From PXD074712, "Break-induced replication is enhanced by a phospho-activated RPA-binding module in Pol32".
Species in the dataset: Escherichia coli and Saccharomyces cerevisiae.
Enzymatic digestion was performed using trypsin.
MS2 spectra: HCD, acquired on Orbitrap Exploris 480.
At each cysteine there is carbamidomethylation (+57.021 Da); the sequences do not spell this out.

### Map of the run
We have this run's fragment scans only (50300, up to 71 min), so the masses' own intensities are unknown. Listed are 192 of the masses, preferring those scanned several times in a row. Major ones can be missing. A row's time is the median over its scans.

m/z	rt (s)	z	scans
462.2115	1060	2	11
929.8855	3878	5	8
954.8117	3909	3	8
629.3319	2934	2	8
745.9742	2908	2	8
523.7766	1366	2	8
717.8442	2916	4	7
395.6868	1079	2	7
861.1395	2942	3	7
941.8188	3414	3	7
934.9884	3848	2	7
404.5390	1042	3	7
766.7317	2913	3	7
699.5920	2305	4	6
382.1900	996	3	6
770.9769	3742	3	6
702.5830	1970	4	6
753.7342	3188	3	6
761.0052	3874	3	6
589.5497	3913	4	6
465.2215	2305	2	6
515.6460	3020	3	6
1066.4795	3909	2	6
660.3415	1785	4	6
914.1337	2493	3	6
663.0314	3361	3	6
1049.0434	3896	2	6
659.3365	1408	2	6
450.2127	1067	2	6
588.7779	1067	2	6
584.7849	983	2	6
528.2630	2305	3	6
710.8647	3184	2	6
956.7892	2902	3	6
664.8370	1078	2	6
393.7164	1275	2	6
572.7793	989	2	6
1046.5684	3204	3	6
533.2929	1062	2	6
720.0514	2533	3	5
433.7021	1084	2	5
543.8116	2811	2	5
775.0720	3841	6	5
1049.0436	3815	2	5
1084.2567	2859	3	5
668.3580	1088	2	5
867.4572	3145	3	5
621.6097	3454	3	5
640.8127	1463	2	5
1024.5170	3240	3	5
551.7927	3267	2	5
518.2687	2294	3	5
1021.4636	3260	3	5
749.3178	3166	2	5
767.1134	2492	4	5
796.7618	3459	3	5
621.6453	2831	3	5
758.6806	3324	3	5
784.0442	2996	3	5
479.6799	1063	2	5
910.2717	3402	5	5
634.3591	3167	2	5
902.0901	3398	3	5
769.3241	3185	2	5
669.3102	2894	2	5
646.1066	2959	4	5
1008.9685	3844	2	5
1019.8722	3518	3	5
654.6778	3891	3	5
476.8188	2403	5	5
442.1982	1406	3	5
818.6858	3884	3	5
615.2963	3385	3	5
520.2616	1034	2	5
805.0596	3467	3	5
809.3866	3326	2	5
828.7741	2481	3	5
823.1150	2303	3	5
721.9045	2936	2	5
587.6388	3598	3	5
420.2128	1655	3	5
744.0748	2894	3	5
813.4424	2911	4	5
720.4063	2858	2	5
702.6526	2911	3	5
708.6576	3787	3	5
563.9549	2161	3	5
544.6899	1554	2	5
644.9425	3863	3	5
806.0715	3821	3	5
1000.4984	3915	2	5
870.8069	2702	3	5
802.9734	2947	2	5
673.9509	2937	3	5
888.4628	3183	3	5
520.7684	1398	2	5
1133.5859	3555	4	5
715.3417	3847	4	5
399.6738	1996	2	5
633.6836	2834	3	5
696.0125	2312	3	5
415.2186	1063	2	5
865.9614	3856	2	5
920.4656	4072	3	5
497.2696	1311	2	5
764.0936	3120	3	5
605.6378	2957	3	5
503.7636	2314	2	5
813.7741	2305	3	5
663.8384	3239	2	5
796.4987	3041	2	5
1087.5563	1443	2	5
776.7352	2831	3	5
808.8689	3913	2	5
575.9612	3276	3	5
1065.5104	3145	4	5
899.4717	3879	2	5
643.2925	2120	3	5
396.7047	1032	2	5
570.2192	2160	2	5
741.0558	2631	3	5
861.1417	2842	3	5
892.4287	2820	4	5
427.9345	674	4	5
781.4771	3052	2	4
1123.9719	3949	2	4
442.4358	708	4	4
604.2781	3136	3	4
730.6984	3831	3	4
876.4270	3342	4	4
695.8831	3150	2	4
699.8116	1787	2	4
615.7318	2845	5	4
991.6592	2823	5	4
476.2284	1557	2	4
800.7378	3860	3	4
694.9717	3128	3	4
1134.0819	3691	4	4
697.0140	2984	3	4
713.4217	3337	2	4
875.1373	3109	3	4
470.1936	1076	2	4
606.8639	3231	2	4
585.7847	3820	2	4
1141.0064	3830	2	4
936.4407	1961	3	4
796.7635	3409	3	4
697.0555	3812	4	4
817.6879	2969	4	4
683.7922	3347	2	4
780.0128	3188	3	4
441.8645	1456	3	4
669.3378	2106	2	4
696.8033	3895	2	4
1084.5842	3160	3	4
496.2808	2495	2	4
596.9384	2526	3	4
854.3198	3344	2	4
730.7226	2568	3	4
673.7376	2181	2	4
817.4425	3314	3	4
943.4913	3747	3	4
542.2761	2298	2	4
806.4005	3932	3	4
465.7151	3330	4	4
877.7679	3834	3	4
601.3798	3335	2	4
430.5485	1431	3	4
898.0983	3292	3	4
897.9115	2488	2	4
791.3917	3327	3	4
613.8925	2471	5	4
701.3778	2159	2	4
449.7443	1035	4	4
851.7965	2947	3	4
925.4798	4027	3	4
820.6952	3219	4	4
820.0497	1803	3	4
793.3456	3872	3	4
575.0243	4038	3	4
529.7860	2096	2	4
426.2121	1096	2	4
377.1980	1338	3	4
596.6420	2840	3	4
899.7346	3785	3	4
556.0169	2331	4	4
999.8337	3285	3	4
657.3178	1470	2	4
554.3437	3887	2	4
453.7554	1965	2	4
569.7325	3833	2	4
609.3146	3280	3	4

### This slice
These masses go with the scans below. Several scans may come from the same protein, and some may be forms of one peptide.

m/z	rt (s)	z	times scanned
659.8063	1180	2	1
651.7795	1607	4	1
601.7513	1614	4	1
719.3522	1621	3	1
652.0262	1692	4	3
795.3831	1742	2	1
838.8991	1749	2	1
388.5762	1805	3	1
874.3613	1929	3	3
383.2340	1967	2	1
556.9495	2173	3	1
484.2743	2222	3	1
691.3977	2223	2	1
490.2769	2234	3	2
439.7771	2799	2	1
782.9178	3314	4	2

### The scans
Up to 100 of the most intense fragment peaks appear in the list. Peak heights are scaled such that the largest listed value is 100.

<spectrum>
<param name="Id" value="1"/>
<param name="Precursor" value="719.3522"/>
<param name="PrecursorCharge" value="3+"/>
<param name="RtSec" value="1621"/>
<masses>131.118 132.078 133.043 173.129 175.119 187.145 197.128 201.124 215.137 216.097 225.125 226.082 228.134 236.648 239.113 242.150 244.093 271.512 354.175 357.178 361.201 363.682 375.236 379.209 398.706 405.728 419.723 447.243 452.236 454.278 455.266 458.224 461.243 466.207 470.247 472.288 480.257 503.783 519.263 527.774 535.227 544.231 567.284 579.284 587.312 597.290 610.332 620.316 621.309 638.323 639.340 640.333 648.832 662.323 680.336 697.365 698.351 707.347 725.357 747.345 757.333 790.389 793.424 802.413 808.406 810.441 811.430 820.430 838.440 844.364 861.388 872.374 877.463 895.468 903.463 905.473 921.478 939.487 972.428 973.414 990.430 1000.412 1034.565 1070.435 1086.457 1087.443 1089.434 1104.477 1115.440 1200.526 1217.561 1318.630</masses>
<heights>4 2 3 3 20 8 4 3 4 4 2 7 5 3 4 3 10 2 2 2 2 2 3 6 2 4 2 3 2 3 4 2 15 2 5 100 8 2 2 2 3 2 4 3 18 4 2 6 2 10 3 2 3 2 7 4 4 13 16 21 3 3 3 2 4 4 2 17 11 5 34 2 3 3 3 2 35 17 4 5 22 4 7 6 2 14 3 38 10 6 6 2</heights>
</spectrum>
Peak annotations: 175.119 = y1 +R; 375.236 = y3 +TV; 472.288 = y4 +P; 236.648 = y4++; 587.312 = y5 +D; 747.345 = y6 +C; 861.388 = y7 +N; 990.430 = y8 +E; 1104.477 = y9 +N; 1217.561 = y10 +L; 242.150 = b2 +LQ; 379.209 = b3 +H; 480.257 = b4 +T; 567.284 = b5 +S; 638.323 = b6 +A; 725.357 = b7 +S; 838.440 = b8 +L; 419.723 = b8++; 939.487 = b9 +T; 470.247 = b9++; 454.278 = y4-H2O; 455.266 = y4-NH3; 228.134 = y4-NH3++; 844.364 = y7-NH3; 972.428 = y8-H2O; 973.414 = y8-NH3; 1086.457 = y9-H2O; 1087.443 = y9-NH3; 544.231 = y9-NH3++; 1200.526 = y10-NH3; 225.125 = b2-NH3; 361.201 = b3-H2O; 620.316 = b6-H2O; 621.309 = b6-NH3; 707.347 = b7-H2O; 354.175 = b7-H2O++; 820.430 = b8-H2O; 921.478 = b9-H2O; 461.243 = b9-H2O++; 1034.565 = b10-H2O; 610.332 = a6; 697.365 = a7; 173.129 = int. SL-CO; 187.145 = int. LT-CO; 197.128 = int. LT-H2O; 201.124 = int. SL; 215.137 = int. LT; 216.097 = int. NE-CO; 226.082 = int. NE-H2O; 239.113 = int. HT; 244.093 = int. NE; 357.178 = int. LNE; 458.224 = int. TLNE; 133.043 = immonium C(cam)
Assignment: LQHTSASLTLNENCDPTVR
Match confidence: 0.99
Protein: UPF0047 protein YjbQ (yjbQ, P0AF49)

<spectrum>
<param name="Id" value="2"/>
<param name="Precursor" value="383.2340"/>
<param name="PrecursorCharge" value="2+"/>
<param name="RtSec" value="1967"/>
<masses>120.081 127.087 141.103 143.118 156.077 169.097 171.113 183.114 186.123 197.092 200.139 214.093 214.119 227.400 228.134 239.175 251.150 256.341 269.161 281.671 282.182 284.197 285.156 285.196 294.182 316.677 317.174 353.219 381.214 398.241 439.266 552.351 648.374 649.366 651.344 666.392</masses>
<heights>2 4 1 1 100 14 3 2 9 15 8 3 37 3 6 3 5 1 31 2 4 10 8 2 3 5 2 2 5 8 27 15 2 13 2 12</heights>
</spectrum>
Peak annotations: 156.077 = y1 +H; 269.161 = y2 +L; 439.266 = y4 +GL; 552.351 = y5 +I; 666.392 = y6 +N; 214.119 = b2 +VN; 251.150 = y2-H2O; 649.366 = y6-NH3; 197.092 = b2-NH3; 186.123 = a2; 143.118 = int. IG-CO; 171.113 = int. IG; 200.139 = int. NI-CO; 228.134 = int. NI; 284.197 = int. IGL; 285.156 = int. NIG; 398.241 = int. NIGL
Assignment: VNIGLLH
Match confidence: 0.99
Protein: UPF0047 protein YjbQ (yjbQ, P0AF49)

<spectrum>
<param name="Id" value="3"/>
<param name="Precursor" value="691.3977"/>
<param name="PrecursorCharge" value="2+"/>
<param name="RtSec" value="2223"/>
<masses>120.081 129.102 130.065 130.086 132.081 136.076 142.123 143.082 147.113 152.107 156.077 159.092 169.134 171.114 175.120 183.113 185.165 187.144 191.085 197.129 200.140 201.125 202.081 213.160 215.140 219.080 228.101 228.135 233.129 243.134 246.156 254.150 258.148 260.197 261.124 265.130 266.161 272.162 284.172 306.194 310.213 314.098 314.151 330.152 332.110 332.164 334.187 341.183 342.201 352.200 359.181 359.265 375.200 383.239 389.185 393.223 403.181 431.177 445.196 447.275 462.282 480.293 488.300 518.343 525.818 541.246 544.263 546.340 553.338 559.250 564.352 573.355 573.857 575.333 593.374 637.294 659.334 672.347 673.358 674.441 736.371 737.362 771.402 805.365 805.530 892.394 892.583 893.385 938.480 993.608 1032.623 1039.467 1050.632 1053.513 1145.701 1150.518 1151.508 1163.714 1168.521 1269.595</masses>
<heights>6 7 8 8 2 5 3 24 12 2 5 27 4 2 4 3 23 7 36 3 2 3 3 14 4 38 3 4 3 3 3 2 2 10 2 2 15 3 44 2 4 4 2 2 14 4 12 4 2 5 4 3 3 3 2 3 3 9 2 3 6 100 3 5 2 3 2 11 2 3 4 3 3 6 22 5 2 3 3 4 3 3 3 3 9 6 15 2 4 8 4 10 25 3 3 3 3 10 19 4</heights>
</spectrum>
Peak annotations: 147.113 = y1 +K; 284.172 = y2 +H; 383.239 = y3 +V; 480.293 = y4 +P; 593.374 = y5 +L; 805.530 = y7 +LV; 993.608 = y9 +TS; 1050.632 = y10 +G; 525.818 = y10++; 1163.714 = y11 +L; 219.080 = b2 +SM; 332.164 = b3 +L; 389.185 = b4 +G; 129.102 = y1-H2O; 130.086 = y1-NH3; 266.161 = y2-H2O; 462.282 = y4-H2O; 488.300 = y9-H2O++; 1032.623 = y10-H2O; 1145.701 = y11-H2O; 573.355 = y11-H2O++; 314.151 = b3-H2O; 559.250 = b6-H2O; 771.402 = b8-H2O; 191.085 = a2; 169.134 = int. PV-CO; 171.114 = int. LG; 183.113 = int. SL-H2O; 185.165 = int. LV-CO; 197.129 = int. PV; 201.125 = int. SL; 213.160 = int. LV; 254.150 = int. LGT-H2O; 272.162 = int. LGT; 310.213 = int. VLP; 334.187 = int. PVH; 447.275 = int. LPVH; 573.857 = y11-H2O++ isotope
Assignment: SMLGTSLVLPVHK
Match confidence: 0.99
Protein: UPF0047 protein YjbQ (yjbQ, P0AF49)

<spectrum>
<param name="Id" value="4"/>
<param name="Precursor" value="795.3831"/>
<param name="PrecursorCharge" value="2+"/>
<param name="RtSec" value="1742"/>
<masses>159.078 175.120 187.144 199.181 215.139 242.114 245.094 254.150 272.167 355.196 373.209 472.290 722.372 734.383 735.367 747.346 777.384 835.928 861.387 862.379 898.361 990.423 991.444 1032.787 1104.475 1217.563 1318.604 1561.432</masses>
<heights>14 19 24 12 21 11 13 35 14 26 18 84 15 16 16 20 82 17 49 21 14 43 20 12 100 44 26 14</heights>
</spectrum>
Compared with scan 1, this peptide measures about 566.28 Da lighter. Recurring here: scan 1's y1, y4, y6, y7, y8, y9 and y10. Shifted by that mass: that scan's b7 to 159.078 (b2 here), b9 to 373.209 (b4 here).
Peak annotations: 175.120 = y1 +R; 472.290 = y4 +PTV; 747.346 = y6 +CD; 861.387 = y7 +N; 990.423 = y8 +E; 1104.475 = y9 +N; 1217.563 = y10 +L; 1318.604 = y11 +T; 159.078 = b2 +AS; 373.209 = b4 +LT; 254.150 = b3-H2O; 355.196 = b4-H2O; 187.144 = int. LT-CO; 215.139 = int. LT
Assignment: ASLTLNENCDPTVR
Match confidence: 0.99
Protein: UPF0047 protein YjbQ (yjbQ, P0AF49)

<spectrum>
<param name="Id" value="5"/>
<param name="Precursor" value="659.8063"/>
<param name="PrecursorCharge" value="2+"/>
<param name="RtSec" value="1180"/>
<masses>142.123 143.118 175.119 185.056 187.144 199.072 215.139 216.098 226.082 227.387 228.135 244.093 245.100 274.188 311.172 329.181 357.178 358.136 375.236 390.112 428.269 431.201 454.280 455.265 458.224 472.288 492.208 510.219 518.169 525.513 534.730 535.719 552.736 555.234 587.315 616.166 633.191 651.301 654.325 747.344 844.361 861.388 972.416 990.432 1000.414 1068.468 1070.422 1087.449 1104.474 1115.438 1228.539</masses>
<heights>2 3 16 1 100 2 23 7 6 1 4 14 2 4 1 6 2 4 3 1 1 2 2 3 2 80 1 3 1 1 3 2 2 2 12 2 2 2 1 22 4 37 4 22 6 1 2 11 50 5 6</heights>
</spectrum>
Relative to scan 4, the neutral mass is about 271.15 Da lighter. The peaks in common include scan 4's y1, y4, y6, y7, y8 and y9.
Peak annotations: 175.119 = y1 +R; 274.188 = y2 +V; 375.236 = y3 +T; 472.288 = y4 +P; 587.315 = y5 +D; 747.344 = y6 +C; 861.388 = y7 +N; 431.201 = y7++; 990.432 = y8 +E; 1104.474 = y9 +N; 552.736 = y9++; 215.139 = b2 +TL; 329.181 = b3 +N; 458.224 = b4 +E; 454.280 = y4-H2O; 455.265 = y4-NH3; 844.361 = y7-NH3; 972.416 = y8-H2O; 1087.449 = y9-NH3; 311.172 = b3-H2O; 187.144 = a2; 216.098 = int. NE-CO; 226.082 = int. NE-H2O; 228.135 = int. LN; 244.093 = int. NE; 357.178 = int. LNE; 358.136 = int. NEN; 518.169 = int. NENC
Assignment: TLNENCDPTVR
Match confidence: 0.99
Protein: UPF0047 protein YjbQ (yjbQ, P0AF49)

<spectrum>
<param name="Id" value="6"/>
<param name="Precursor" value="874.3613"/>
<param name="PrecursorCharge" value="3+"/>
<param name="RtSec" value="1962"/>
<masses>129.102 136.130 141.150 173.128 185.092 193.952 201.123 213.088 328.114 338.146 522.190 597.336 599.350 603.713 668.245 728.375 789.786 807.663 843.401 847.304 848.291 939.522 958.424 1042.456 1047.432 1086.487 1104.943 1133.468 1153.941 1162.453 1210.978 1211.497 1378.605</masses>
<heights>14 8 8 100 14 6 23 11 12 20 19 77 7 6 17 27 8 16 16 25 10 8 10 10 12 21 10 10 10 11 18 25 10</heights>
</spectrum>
Peak annotations: 728.375 = y6; 843.401 = y7 +D; 958.424 = y8 +D; 1086.487 = y10 +GA; 1378.605 = y12 +YE; 1047.432 = y18++; 1104.943 = y19++ +N(deam); 1162.453 = y20++ +D; 1210.978 = y21++ +P; 201.123 = b2 +TV; 129.102 = y1-H2O; 1153.941 = y20-NH3++; 173.128 = a2; 185.092 = int. PS; 213.088 = int. PD; 328.114 = int. PDN(deam)
Assignment: TVPDN(deam)GNYEHDYEGADDM(ox)PSHIK
Match confidence: 0.50
Alternatives: TVPDN(deam)GNYEHDYEGADDMP(ox)SHIK (0.20); TVPDN(deam)GNYEHDYEGADDMPSH(ox)IK (0.20)
The site of the modification is ambiguous.
Protein: UPF0047 protein YjbQ (yjbQ, P0AF49)

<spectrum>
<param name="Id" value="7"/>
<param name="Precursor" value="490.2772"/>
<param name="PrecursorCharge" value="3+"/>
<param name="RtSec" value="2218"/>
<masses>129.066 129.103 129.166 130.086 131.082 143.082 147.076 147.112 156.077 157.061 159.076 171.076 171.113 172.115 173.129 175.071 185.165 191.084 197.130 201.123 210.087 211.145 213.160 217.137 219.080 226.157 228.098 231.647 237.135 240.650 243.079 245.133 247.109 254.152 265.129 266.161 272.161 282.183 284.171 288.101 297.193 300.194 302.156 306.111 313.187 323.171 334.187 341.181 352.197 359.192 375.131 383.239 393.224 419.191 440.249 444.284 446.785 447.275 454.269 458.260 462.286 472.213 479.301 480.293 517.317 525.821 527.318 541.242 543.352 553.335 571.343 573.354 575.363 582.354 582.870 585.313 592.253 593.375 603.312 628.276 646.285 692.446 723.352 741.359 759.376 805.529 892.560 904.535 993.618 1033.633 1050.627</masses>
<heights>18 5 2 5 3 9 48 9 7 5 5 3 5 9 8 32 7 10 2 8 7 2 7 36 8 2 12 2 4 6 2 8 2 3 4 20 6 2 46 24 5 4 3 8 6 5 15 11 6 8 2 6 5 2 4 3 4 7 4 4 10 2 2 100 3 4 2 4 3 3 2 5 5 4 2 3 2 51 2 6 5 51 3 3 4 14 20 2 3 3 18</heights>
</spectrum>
Compared with scan 3, this peptide measures about 87.03 Da heavier. The peaks in common include scan 3's y2, y3, y4, y5, y7, y9, y10 and y10++. Moved by the same mass: scan 3's b2 to 306.111 (b3 here), b3 to 419.191 (b4 here).
Peak annotations: 147.112 = y1 +K; 284.171 = y2 +H; 383.239 = y3 +V; 480.293 = y4 +P; 240.650 = y4++; 593.375 = y5 +L; 297.193 = y5++; 692.446 = y6 +V; 805.529 = y7 +L; 892.560 = y8 +S; 446.785 = y8++; 993.618 = y9 +T; 1050.627 = y10 +G; 525.821 = y10++; 582.354 = y11++ +L; 175.071 = b2 +SS; 306.111 = b3 +M; 419.191 = b4 +L; 129.103 = y1-H2O; 130.086 = y1-NH3; 266.161 = y2-H2O; 573.354 = y11-H2O++; 157.061 = b2-H2O; 288.101 = b3-H2O; 646.285 = b7-H2O; 759.376 = b8-H2O; 147.076 = a2; 131.082 = int. GT-CO; 159.076 = int. GT; 171.113 = int. LG; 173.129 = int. SL-CO; 185.165 = int. LV-CO; 191.084 = int. SM-CO; 197.130 = int. PV; 201.123 = int. SL; 211.145 = int. LP; 213.160 = int. LV; 217.137 = int. ML-CO; 219.080 = int. SM; 237.135 = int. VH; 245.133 = int. ML; 254.152 = int. LGT-H2O; 272.161 = int. LGT; 282.183 = int. SLV-H2O; 300.194 = int. SLV; 302.156 = int. MLG; 334.187 = int. PVH; 359.192 = int. LGTS
Assignment: SSMLGTSLVLPVHK
Match confidence: 0.99
Protein: UPF0047 protein YjbQ (yjbQ, P0AF49)

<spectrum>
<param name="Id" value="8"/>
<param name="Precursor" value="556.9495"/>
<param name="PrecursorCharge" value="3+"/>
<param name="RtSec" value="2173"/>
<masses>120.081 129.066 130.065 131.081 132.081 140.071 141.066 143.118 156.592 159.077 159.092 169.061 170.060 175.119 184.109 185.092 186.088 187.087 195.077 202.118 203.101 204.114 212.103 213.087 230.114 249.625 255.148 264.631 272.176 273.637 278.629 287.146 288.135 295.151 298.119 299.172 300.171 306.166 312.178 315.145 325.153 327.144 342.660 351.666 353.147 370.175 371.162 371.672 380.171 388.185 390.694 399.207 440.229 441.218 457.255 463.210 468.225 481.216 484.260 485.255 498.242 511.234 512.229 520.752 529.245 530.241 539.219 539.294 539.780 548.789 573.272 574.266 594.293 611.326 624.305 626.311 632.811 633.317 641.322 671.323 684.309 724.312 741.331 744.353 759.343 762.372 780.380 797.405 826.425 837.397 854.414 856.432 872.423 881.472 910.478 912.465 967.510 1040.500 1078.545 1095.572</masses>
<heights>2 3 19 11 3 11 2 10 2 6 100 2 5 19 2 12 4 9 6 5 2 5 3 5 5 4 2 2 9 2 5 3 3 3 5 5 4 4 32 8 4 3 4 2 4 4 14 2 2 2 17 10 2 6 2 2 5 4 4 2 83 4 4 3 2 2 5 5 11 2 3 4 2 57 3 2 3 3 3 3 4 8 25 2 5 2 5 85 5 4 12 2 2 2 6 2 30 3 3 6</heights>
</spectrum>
Peak annotations: 175.119 = y1 +R; 312.178 = y2 +H; 156.592 = y2++; 441.218 = y3 +E; 498.242 = y4 +G; 249.625 = y4++; 611.326 = y5 +L; 306.166 = y5++; 797.405 = y6 +W; 399.207 = y6++; 967.510 = y8 +GI; 484.260 = y8++; 1095.572 = y9 +Q; 641.322 = y10++ +W; 230.114 = b2 +QT; 388.185 = b4 +GT; 574.266 = b5 +W; 759.343 = b7 +QG; 872.423 = b8 +I; 295.151 = y2-NH3; 481.216 = y4-NH3; 594.293 = y5-NH3; 780.380 = y6-NH3; 390.694 = y6-NH3++; 1078.545 = y9-NH3; 539.780 = y9-NH3++; 632.811 = y10-NH3++; 762.372 = y13-NH3++; 212.103 = b2-H2O; 213.087 = b2-NH3; 370.175 = b4-H2O; 684.309 = b6-H2O; 741.331 = b7-H2O; 854.414 = b8-H2O; 1040.500 = b9-H2O; 202.118 = a2; 131.081 = int. TG-CO; 141.066 = int. TG-H2O; 159.077 = int. TG; 186.088 = int. QG; 272.176 = int. IW-CO; 288.135 = int. TW; 299.172 = int. QGI; 300.171 = int. IW; 315.145 = int. WQ; 159.092 = immonium W; 633.317 = y10-NH3++ isotope
Assignment: QTGTWQGIWLGEHR
Match confidence: 0.90
Protein: UPF0047 protein YjbQ (yjbQ, P0AF49)

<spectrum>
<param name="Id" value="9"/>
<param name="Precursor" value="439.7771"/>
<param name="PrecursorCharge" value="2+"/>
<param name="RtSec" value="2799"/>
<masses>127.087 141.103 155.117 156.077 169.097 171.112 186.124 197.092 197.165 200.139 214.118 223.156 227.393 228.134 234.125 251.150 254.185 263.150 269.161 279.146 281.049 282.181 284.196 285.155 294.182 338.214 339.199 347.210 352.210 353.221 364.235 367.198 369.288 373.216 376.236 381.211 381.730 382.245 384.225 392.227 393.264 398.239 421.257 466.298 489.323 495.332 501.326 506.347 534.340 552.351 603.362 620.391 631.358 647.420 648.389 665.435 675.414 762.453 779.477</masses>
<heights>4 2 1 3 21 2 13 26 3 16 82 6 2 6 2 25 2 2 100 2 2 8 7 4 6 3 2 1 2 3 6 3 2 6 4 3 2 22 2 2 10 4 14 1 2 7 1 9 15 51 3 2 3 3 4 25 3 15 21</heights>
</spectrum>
Relative to scan 2, this peptide measures about 113.09 Da heavier. Recurring here: that scan's b2. Shifted by that mass: that scan's y1 to 269.161 (y2 here), y2 to 382.245 (y3 here), y4 to 552.351 (y5 here), y5 to 665.435 (y6 here), y6 to 779.477 (y7 here).
Peak annotations: 269.161 = y2 +HL; 382.245 = y3 +L; 495.332 = y4 +L; 552.351 = y5 +G; 665.435 = y6 +I; 779.477 = y7 +N; 214.118 = b2 +VN; 384.225 = b4 +IG; 251.150 = y2-H2O; 364.235 = y3-H2O; 762.453 = y7-NH3; 381.730 = y7-NH3++; 197.092 = b2-NH3; 367.198 = b4-NH3; 186.124 = a2; 171.112 = int. IG; 200.139 = int. NI-CO; 228.134 = int. NI; 284.196 = int. IGL; 285.155 = int. NIG; 398.239 = int. NIGL; 421.257 = int. GLLH
Assignment: VNIGLLHL
Match confidence: 0.99
Protein: UPF0047 protein YjbQ (yjbQ, P0AF49)

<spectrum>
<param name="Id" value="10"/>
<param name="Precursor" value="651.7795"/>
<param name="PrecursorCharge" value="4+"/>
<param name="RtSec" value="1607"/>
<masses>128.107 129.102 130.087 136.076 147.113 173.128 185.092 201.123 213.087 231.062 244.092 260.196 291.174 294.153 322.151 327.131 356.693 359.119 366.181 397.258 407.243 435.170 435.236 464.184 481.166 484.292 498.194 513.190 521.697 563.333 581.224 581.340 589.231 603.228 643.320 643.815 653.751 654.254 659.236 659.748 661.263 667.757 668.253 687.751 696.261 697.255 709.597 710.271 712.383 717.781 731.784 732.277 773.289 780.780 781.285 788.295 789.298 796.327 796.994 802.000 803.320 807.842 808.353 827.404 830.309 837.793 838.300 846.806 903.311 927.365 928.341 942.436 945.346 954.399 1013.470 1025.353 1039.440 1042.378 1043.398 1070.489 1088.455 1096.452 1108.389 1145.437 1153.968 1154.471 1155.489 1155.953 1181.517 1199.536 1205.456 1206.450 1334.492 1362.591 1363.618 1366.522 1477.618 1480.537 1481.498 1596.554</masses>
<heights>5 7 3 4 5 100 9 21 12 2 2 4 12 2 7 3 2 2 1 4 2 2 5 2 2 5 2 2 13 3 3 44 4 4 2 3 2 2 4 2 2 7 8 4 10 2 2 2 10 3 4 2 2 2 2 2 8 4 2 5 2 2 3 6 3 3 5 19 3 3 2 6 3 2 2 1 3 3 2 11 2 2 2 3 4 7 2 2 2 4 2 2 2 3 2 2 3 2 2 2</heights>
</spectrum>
Peak annotations: 147.113 = y1 +K; 260.196 = y2 +I; 397.258 = y3 +H; 484.292 = y4 +S; 581.340 = y5 +P; 291.174 = y5++; 712.383 = y6 +M; 356.693 = y6++; 827.404 = y7 +D; 942.436 = y8 +D; 1013.470 = y9 +A; 1070.489 = y10 +G; 1199.536 = y11 +E; 1362.591 = y12 +Y; 1477.618 = y13 +D; 807.842 = y14++ +H; 1039.440 = y18++; 1096.452 = y19++ +N; 1153.968 = y20++ +D; 802.000 = y21+++ +P; 201.123 = b2 +TV; 796.327 = b14++; 129.102 = y1-H2O; 130.087 = y1-NH3; 563.333 = y5-H2O; 1181.517 = y11-H2O; 1145.437 = y20-NH3++; 173.128 = a2; 185.092 = int. PS; 213.087 = int. PD; 231.062 = int. DD; 244.092 = int. GAD; 322.151 = int. PSH; 327.131 = int. PDN; 359.119 = int. GADD; 435.236 = int. PSHI; 498.194 = int. PDNGN; 136.076 = immonium Y; 1154.471 = y20++ isotope
Assignment: TVPDNGNYEHDYEGADDMPSHIK
Match confidence: 0.99
Protein: UPF0047 protein YjbQ (yjbQ, P0AF49)

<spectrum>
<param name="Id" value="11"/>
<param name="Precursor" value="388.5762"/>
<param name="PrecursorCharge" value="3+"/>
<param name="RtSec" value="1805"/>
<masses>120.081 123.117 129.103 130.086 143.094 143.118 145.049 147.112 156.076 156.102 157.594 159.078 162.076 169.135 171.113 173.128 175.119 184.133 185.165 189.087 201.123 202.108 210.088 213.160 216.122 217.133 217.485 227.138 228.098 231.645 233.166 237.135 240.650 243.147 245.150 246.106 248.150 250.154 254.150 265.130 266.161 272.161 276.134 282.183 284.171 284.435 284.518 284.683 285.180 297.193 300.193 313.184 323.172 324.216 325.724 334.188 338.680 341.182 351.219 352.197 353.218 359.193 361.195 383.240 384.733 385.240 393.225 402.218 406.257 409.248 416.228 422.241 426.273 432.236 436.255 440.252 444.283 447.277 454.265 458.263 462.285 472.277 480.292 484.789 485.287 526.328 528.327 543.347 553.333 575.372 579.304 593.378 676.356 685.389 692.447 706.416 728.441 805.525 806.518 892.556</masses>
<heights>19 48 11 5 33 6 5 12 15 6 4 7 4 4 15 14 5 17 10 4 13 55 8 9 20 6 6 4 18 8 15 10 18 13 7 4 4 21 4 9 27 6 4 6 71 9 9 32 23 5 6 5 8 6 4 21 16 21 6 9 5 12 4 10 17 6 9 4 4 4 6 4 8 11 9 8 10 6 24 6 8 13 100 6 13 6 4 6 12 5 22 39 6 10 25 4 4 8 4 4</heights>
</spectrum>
Against scan 3, this peptide measures about 218.07 Da lighter. Shared peaks include scan 3's y1, y2, y3, y4, y5 and y7. Shifted by that mass: that scan's b4 to 171.113 (b2 here).
Peak annotations: 147.112 = y1 +K; 284.171 = y2 +H; 383.240 = y3 +V; 480.292 = y4 +P; 240.650 = y4++; 593.378 = y5 +L; 297.193 = y5++; 692.447 = y6 +V; 805.525 = y7 +L; 892.556 = y8 +S; 171.113 = b2 +LG; 272.161 = b3 +T; 359.193 = b4 +S; 472.277 = b5 +L; 129.103 = y1-H2O; 130.086 = y1-NH3; 266.161 = y2-H2O; 462.285 = y4-H2O; 254.150 = b3-H2O; 341.182 = b4-H2O; 454.265 = b5-H2O; 553.333 = b6-H2O; 143.118 = a2; 444.283 = a5; 228.098 = int. GTS-H2O; 246.106 = int. GTS; 282.183 = int. SLV-H2O; 300.193 = int. SLV; 334.188 = int. PVH
Assignment: LGTSLVLPVHK
Match confidence: 0.99
Protein: UPF0047 protein YjbQ (yjbQ, P0AF49)

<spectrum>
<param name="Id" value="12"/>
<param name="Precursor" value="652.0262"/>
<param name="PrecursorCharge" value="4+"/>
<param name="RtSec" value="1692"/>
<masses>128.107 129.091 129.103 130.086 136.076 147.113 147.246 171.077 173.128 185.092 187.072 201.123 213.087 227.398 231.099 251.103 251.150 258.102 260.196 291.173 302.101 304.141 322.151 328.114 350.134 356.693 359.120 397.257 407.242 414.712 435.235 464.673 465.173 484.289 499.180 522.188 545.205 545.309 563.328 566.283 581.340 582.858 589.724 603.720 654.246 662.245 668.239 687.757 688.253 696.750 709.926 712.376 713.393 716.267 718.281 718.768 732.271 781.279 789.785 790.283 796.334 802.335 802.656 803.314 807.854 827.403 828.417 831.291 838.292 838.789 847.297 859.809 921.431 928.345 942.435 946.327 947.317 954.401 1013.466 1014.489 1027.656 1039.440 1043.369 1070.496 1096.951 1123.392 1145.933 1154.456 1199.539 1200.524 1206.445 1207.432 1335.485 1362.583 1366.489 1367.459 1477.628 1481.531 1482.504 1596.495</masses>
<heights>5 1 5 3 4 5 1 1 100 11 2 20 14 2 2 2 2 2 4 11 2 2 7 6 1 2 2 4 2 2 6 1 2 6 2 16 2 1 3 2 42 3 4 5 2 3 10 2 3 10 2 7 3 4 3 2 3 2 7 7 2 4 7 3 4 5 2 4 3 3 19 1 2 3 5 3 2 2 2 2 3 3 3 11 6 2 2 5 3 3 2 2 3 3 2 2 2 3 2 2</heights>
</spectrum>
Against scan 10, the neutral mass is about 0.99 Da heavier. Shared peaks include that scan's y8, y9, y10, y11, y12, y13, y14++ and y18++. Moved by the same mass, divided by the ion's charge: that scan's y19++ to 1096.951, y20++ to 1154.456, y21+++ to 802.335.
Peak annotations: 147.113 = y1 +K; 260.196 = y2 +I; 397.257 = y3 +H; 484.289 = y4 +S; 581.340 = y5 +P; 291.173 = y5++; 712.376 = y6 +M; 356.693 = y6++; 827.403 = y7 +D; 942.435 = y8 +D; 1013.466 = y9 +A; 1070.496 = y10 +G; 1199.539 = y11 +E; 1362.583 = y12 +Y; 1477.628 = y13 +D; 807.854 = y14++ +H; 1039.440 = y18++; 1096.951 = y19++ +N(deam); 1154.456 = y20++ +D; 802.335 = y21+++ +P; 201.123 = b2 +TV; 129.103 = y1-H2O; 130.086 = y1-NH3; 563.328 = y5-H2O; 1145.933 = y20-NH3++; 173.128 = a2; 185.092 = int. PS; 187.072 = int. EG; 213.087 = int. PD; 251.150 = int. HI; 304.141 = int. PSH-H2O; 322.151 = int. PSH; 328.114 = int. PDN(deam); 350.134 = int. YEG; 359.120 = int. GADD; 435.235 = int. PSHI; 499.180 = int. PDN(deam)GN; 662.245 = int. PDN(deam)GNY; 136.076 = immonium Y
Assignment: TVPDN(deam)GNYEHDYEGADDMPSHIK
Match confidence: 0.85
Alternatives: TVPDNGN(deam)YEHDYEGADDMPSHIK (0.05)
The site of the modification is ambiguous.
Protein: UPF0047 protein YjbQ (yjbQ, P0AF49)

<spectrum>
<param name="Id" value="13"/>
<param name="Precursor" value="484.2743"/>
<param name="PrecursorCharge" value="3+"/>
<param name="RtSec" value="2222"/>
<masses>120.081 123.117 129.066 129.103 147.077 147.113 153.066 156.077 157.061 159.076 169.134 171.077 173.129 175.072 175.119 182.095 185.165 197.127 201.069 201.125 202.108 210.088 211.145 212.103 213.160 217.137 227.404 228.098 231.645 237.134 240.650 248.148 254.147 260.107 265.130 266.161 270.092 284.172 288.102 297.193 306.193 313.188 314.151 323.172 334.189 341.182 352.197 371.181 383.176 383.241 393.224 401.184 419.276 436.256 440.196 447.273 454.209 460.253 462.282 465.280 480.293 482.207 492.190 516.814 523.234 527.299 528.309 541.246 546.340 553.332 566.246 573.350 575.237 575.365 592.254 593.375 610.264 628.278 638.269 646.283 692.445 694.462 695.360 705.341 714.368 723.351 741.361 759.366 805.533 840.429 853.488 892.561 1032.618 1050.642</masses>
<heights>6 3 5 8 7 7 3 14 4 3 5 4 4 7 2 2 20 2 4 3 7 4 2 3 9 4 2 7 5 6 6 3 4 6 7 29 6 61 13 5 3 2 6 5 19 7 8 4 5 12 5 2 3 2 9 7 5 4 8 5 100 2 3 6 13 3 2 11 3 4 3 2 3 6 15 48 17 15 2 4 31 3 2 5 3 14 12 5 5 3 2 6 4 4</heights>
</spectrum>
Compared with scan 7, the neutral mass is about 18.01 Da lighter. Recurring here: scan 7's y3, y4, y4++, y5, y5++, y6, y7 and y8. Shifted by that mass, divided by the ion's charge: that scan's y10 to 1032.618, y10++ to 516.814, y11++ to 573.350.
Peak annotations: 147.113 = y1 +K; 284.172 = y2 +H; 383.241 = y3 +V; 480.293 = y4 +P; 240.650 = y4++; 593.375 = y5 +L; 297.193 = y5++; 692.445 = y6 +V; 805.533 = y7 +L; 892.561 = y8 +S; 1032.618 = y10 +GT(-h2o); 516.814 = y10++; 573.350 = y11++ +L; 175.072 = b2 +SS; 646.283 = b7; 759.366 = b8 +L; 129.103 = y1-H2O; 266.161 = y2-H2O; 462.282 = y4-H2O; 157.061 = b2-H2O; 288.102 = b3-H2O; 401.184 = b4-H2O; 541.246 = b6-H2O; 628.278 = b7-H2O; 741.361 = b8-H2O; 840.429 = b9-H2O; 147.077 = a2; 153.066 = int. T(-h2o)S-H2O; 169.134 = int. PV-CO; 171.077 = int. T(-h2o)S; 173.129 = int. SL-CO; 185.165 = int. LV-CO; 197.127 = int. PV; 201.125 = int. SL; 210.088 = int. GT(-h2o)S-H2O; 211.145 = int. LP; 213.160 = int. LV; 228.098 = int. GT(-h2o)S; 237.134 = int. VH; 334.189 = int. PVH; 341.182 = int. LGT(-h2o)S; 447.273 = int. LPVH
Assignment: SSMLGT(-h2o)SLVLPVHK
Match confidence: 0.70
Alternatives: S(-h2o)SMLGTSLVLPVHK (0.05); SS(-h2o)MLGTSLVLPVHK (0.05)
The site of the modification is ambiguous.
Protein: UPF0047 protein YjbQ (yjbQ, P0AF49)

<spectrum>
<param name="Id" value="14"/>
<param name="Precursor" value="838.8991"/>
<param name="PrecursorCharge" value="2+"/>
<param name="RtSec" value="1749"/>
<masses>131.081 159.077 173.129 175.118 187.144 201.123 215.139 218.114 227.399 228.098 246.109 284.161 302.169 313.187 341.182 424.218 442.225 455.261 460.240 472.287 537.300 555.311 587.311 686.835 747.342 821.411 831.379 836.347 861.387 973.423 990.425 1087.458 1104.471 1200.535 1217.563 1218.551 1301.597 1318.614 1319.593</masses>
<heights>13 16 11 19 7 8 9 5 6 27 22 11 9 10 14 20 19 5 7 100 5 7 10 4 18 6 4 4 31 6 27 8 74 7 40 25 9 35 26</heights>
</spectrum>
Compared with scan 4, this peptide measures about 87.03 Da heavier. Recurring here: scan 4's y1, y4, y6, y7, y8, y9, y10 and y11. Moved by the same mass: scan 4's b2 to 246.109 (b3 here), b4 to 460.240 (b5 here).
Peak annotations: 175.118 = y1 +R; 472.287 = y4 +PTV; 587.311 = y5 +D; 747.342 = y6 +C; 861.387 = y7 +N; 990.425 = y8 +E; 1104.471 = y9 +N; 1217.563 = y10 +L; 1318.614 = y11 +T; 159.077 = b2 +SA; 246.109 = b3 +S; 460.240 = b5 +LT; 455.261 = y4-NH3; 1087.458 = y9-NH3; 1200.535 = y10-NH3; 1301.597 = y11-NH3; 228.098 = b3-H2O; 341.182 = b4-H2O; 442.225 = b5-H2O; 555.311 = b6-H2O; 131.081 = a2; 218.114 = a3; 173.129 = int. SL-CO; 187.144 = int. LT-CO; 201.123 = int. SL; 215.139 = int. LT; 284.161 = int. SLT-H2O; 302.169 = int. SLT
Assignment: SASLTLNENCDPTVR
Match confidence: 0.99
Protein: UPF0047 protein YjbQ (yjbQ, P0AF49)

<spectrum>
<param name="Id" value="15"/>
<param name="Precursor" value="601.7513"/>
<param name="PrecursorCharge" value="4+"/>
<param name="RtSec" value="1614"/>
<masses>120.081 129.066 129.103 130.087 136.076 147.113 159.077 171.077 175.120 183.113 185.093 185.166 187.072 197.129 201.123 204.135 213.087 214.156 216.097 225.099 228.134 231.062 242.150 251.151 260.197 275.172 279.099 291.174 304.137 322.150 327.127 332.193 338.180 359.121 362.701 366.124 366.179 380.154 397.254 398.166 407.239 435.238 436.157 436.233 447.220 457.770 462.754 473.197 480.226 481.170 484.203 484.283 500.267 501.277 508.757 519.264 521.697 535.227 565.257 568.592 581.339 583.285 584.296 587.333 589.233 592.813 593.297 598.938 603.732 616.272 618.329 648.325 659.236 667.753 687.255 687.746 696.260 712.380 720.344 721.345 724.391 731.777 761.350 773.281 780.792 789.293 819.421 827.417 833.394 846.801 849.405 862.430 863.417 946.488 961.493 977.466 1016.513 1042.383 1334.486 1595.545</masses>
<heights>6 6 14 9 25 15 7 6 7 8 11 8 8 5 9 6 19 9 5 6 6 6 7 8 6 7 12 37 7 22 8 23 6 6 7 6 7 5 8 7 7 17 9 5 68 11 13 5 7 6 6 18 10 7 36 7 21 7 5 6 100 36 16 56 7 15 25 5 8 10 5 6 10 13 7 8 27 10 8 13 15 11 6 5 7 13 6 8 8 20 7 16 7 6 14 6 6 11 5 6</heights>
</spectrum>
Compared with scan 10, this peptide measures about 200.11 Da lighter. The peaks in common include scan 10's y1, y2, y3, y4, y5, y5++, y6 and y7. Moved by the same mass, divided by the ion's charge: that scan's b14++ to 696.260 (b12++ here).
Peak annotations: 147.113 = y1 +K; 260.197 = y2 +I; 397.254 = y3 +H; 484.283 = y4 +S; 581.339 = y5 +P; 291.174 = y5++; 712.380 = y6 +M; 827.417 = y7 +D; 213.087 = b2 +PD; 327.127 = b3 +N; 1042.383 = b9; 521.697 = b9++; 1334.486 = b11 +YE; 667.753 = b11++; 696.260 = b12++ +G; 731.777 = b13++ +A; 789.293 = b14++ +D; 846.801 = b15++ +D; 129.103 = y1-H2O; 130.087 = y1-NH3; 481.170 = b5-NH3; 773.281 = b7-NH3; 659.236 = b11-NH3++; 687.255 = b12-H2O++; 687.746 = b12-NH3++; 185.093 = a2; 322.150 = int. PSH; 338.180 = int. SHI; 359.121 = int. GADD; 136.076 = immonium Y
Assignment: PDNGNYEHDYEGADDMPSHIK
Match confidence: 0.99
Protein: UPF0047 protein YjbQ (yjbQ, P0AF49)

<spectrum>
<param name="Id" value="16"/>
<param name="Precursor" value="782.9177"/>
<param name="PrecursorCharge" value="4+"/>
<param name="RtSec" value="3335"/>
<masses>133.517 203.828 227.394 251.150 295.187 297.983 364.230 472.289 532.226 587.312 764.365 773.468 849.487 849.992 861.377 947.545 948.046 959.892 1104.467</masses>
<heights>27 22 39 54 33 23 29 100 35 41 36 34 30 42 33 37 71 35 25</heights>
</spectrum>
Compared with scan 1, the neutral mass is about 972.61 Da heavier. The peaks in common include that scan's y4, y5, y7 and y9.
Peak annotations: 472.289 = y4; 587.312 = y5 +D; 861.377 = y7 +NC; 1104.467 = y9 +NE; 849.487 = b16++; 947.545 = b18-H2O++; 948.046 = b18-NH3++; 251.150 = int. LH; 364.230 = int. LLH; 849.992 = b16++ isotope
Assignment: VNIGLLHLLLQHTSASLTLNENCDPTVR
Match confidence: 0.60
Protein: UPF0047 protein YjbQ (yjbQ, P0AF49), if the peptide is right

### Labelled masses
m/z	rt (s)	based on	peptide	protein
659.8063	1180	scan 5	TLNENCDPTVR	yjbQ
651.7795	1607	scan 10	TVPDNGNYEHDYEGADDMPSHIK	yjbQ
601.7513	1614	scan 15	PDNGNYEHDYEGADDMPSHIK	yjbQ
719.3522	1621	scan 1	LQHTSASLTLNENCDPTVR	yjbQ
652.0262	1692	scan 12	TVPDN(deam)GNYEHDYEGADDMPSHIK (site uncertain)	yjbQ
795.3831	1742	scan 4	ASLTLNENCDPTVR	yjbQ
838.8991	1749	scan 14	SASLTLNENCDPTVR	yjbQ
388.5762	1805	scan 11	LGTSLVLPVHK	yjbQ
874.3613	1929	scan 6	TVPDN(deam)GNYEHDYEGADDM(ox)PSHIK (site uncertain)	yjbQ
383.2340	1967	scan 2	VNIGLLH	yjbQ
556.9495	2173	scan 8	QTGTWQGIWLGEHR	yjbQ
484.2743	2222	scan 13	SSMLGT(-h2o)SLVLPVHK (site uncertain)	yjbQ
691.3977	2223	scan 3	SMLGTSLVLPVHK	yjbQ
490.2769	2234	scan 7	SSMLGTSLVLPVHK	yjbQ
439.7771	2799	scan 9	VNIGLLHL	yjbQ
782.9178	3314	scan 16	VNIGLLHLLLQHTSASLTLNENCDPTVR (uncertain)	yjbQ, if the peptide is right

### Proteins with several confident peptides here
- Scans 1, 2, 3, 4, 5, 6, 7, 8, 9, 10, 11, 12, 13, 14 and 15: 12 peptides of UPF0047 protein YjbQ (yjbQ, P0AF49). These scans cover residues 33-40, 42-60, 70-106 and 110-123 of its 138 residues. Scan 16 may belong here too.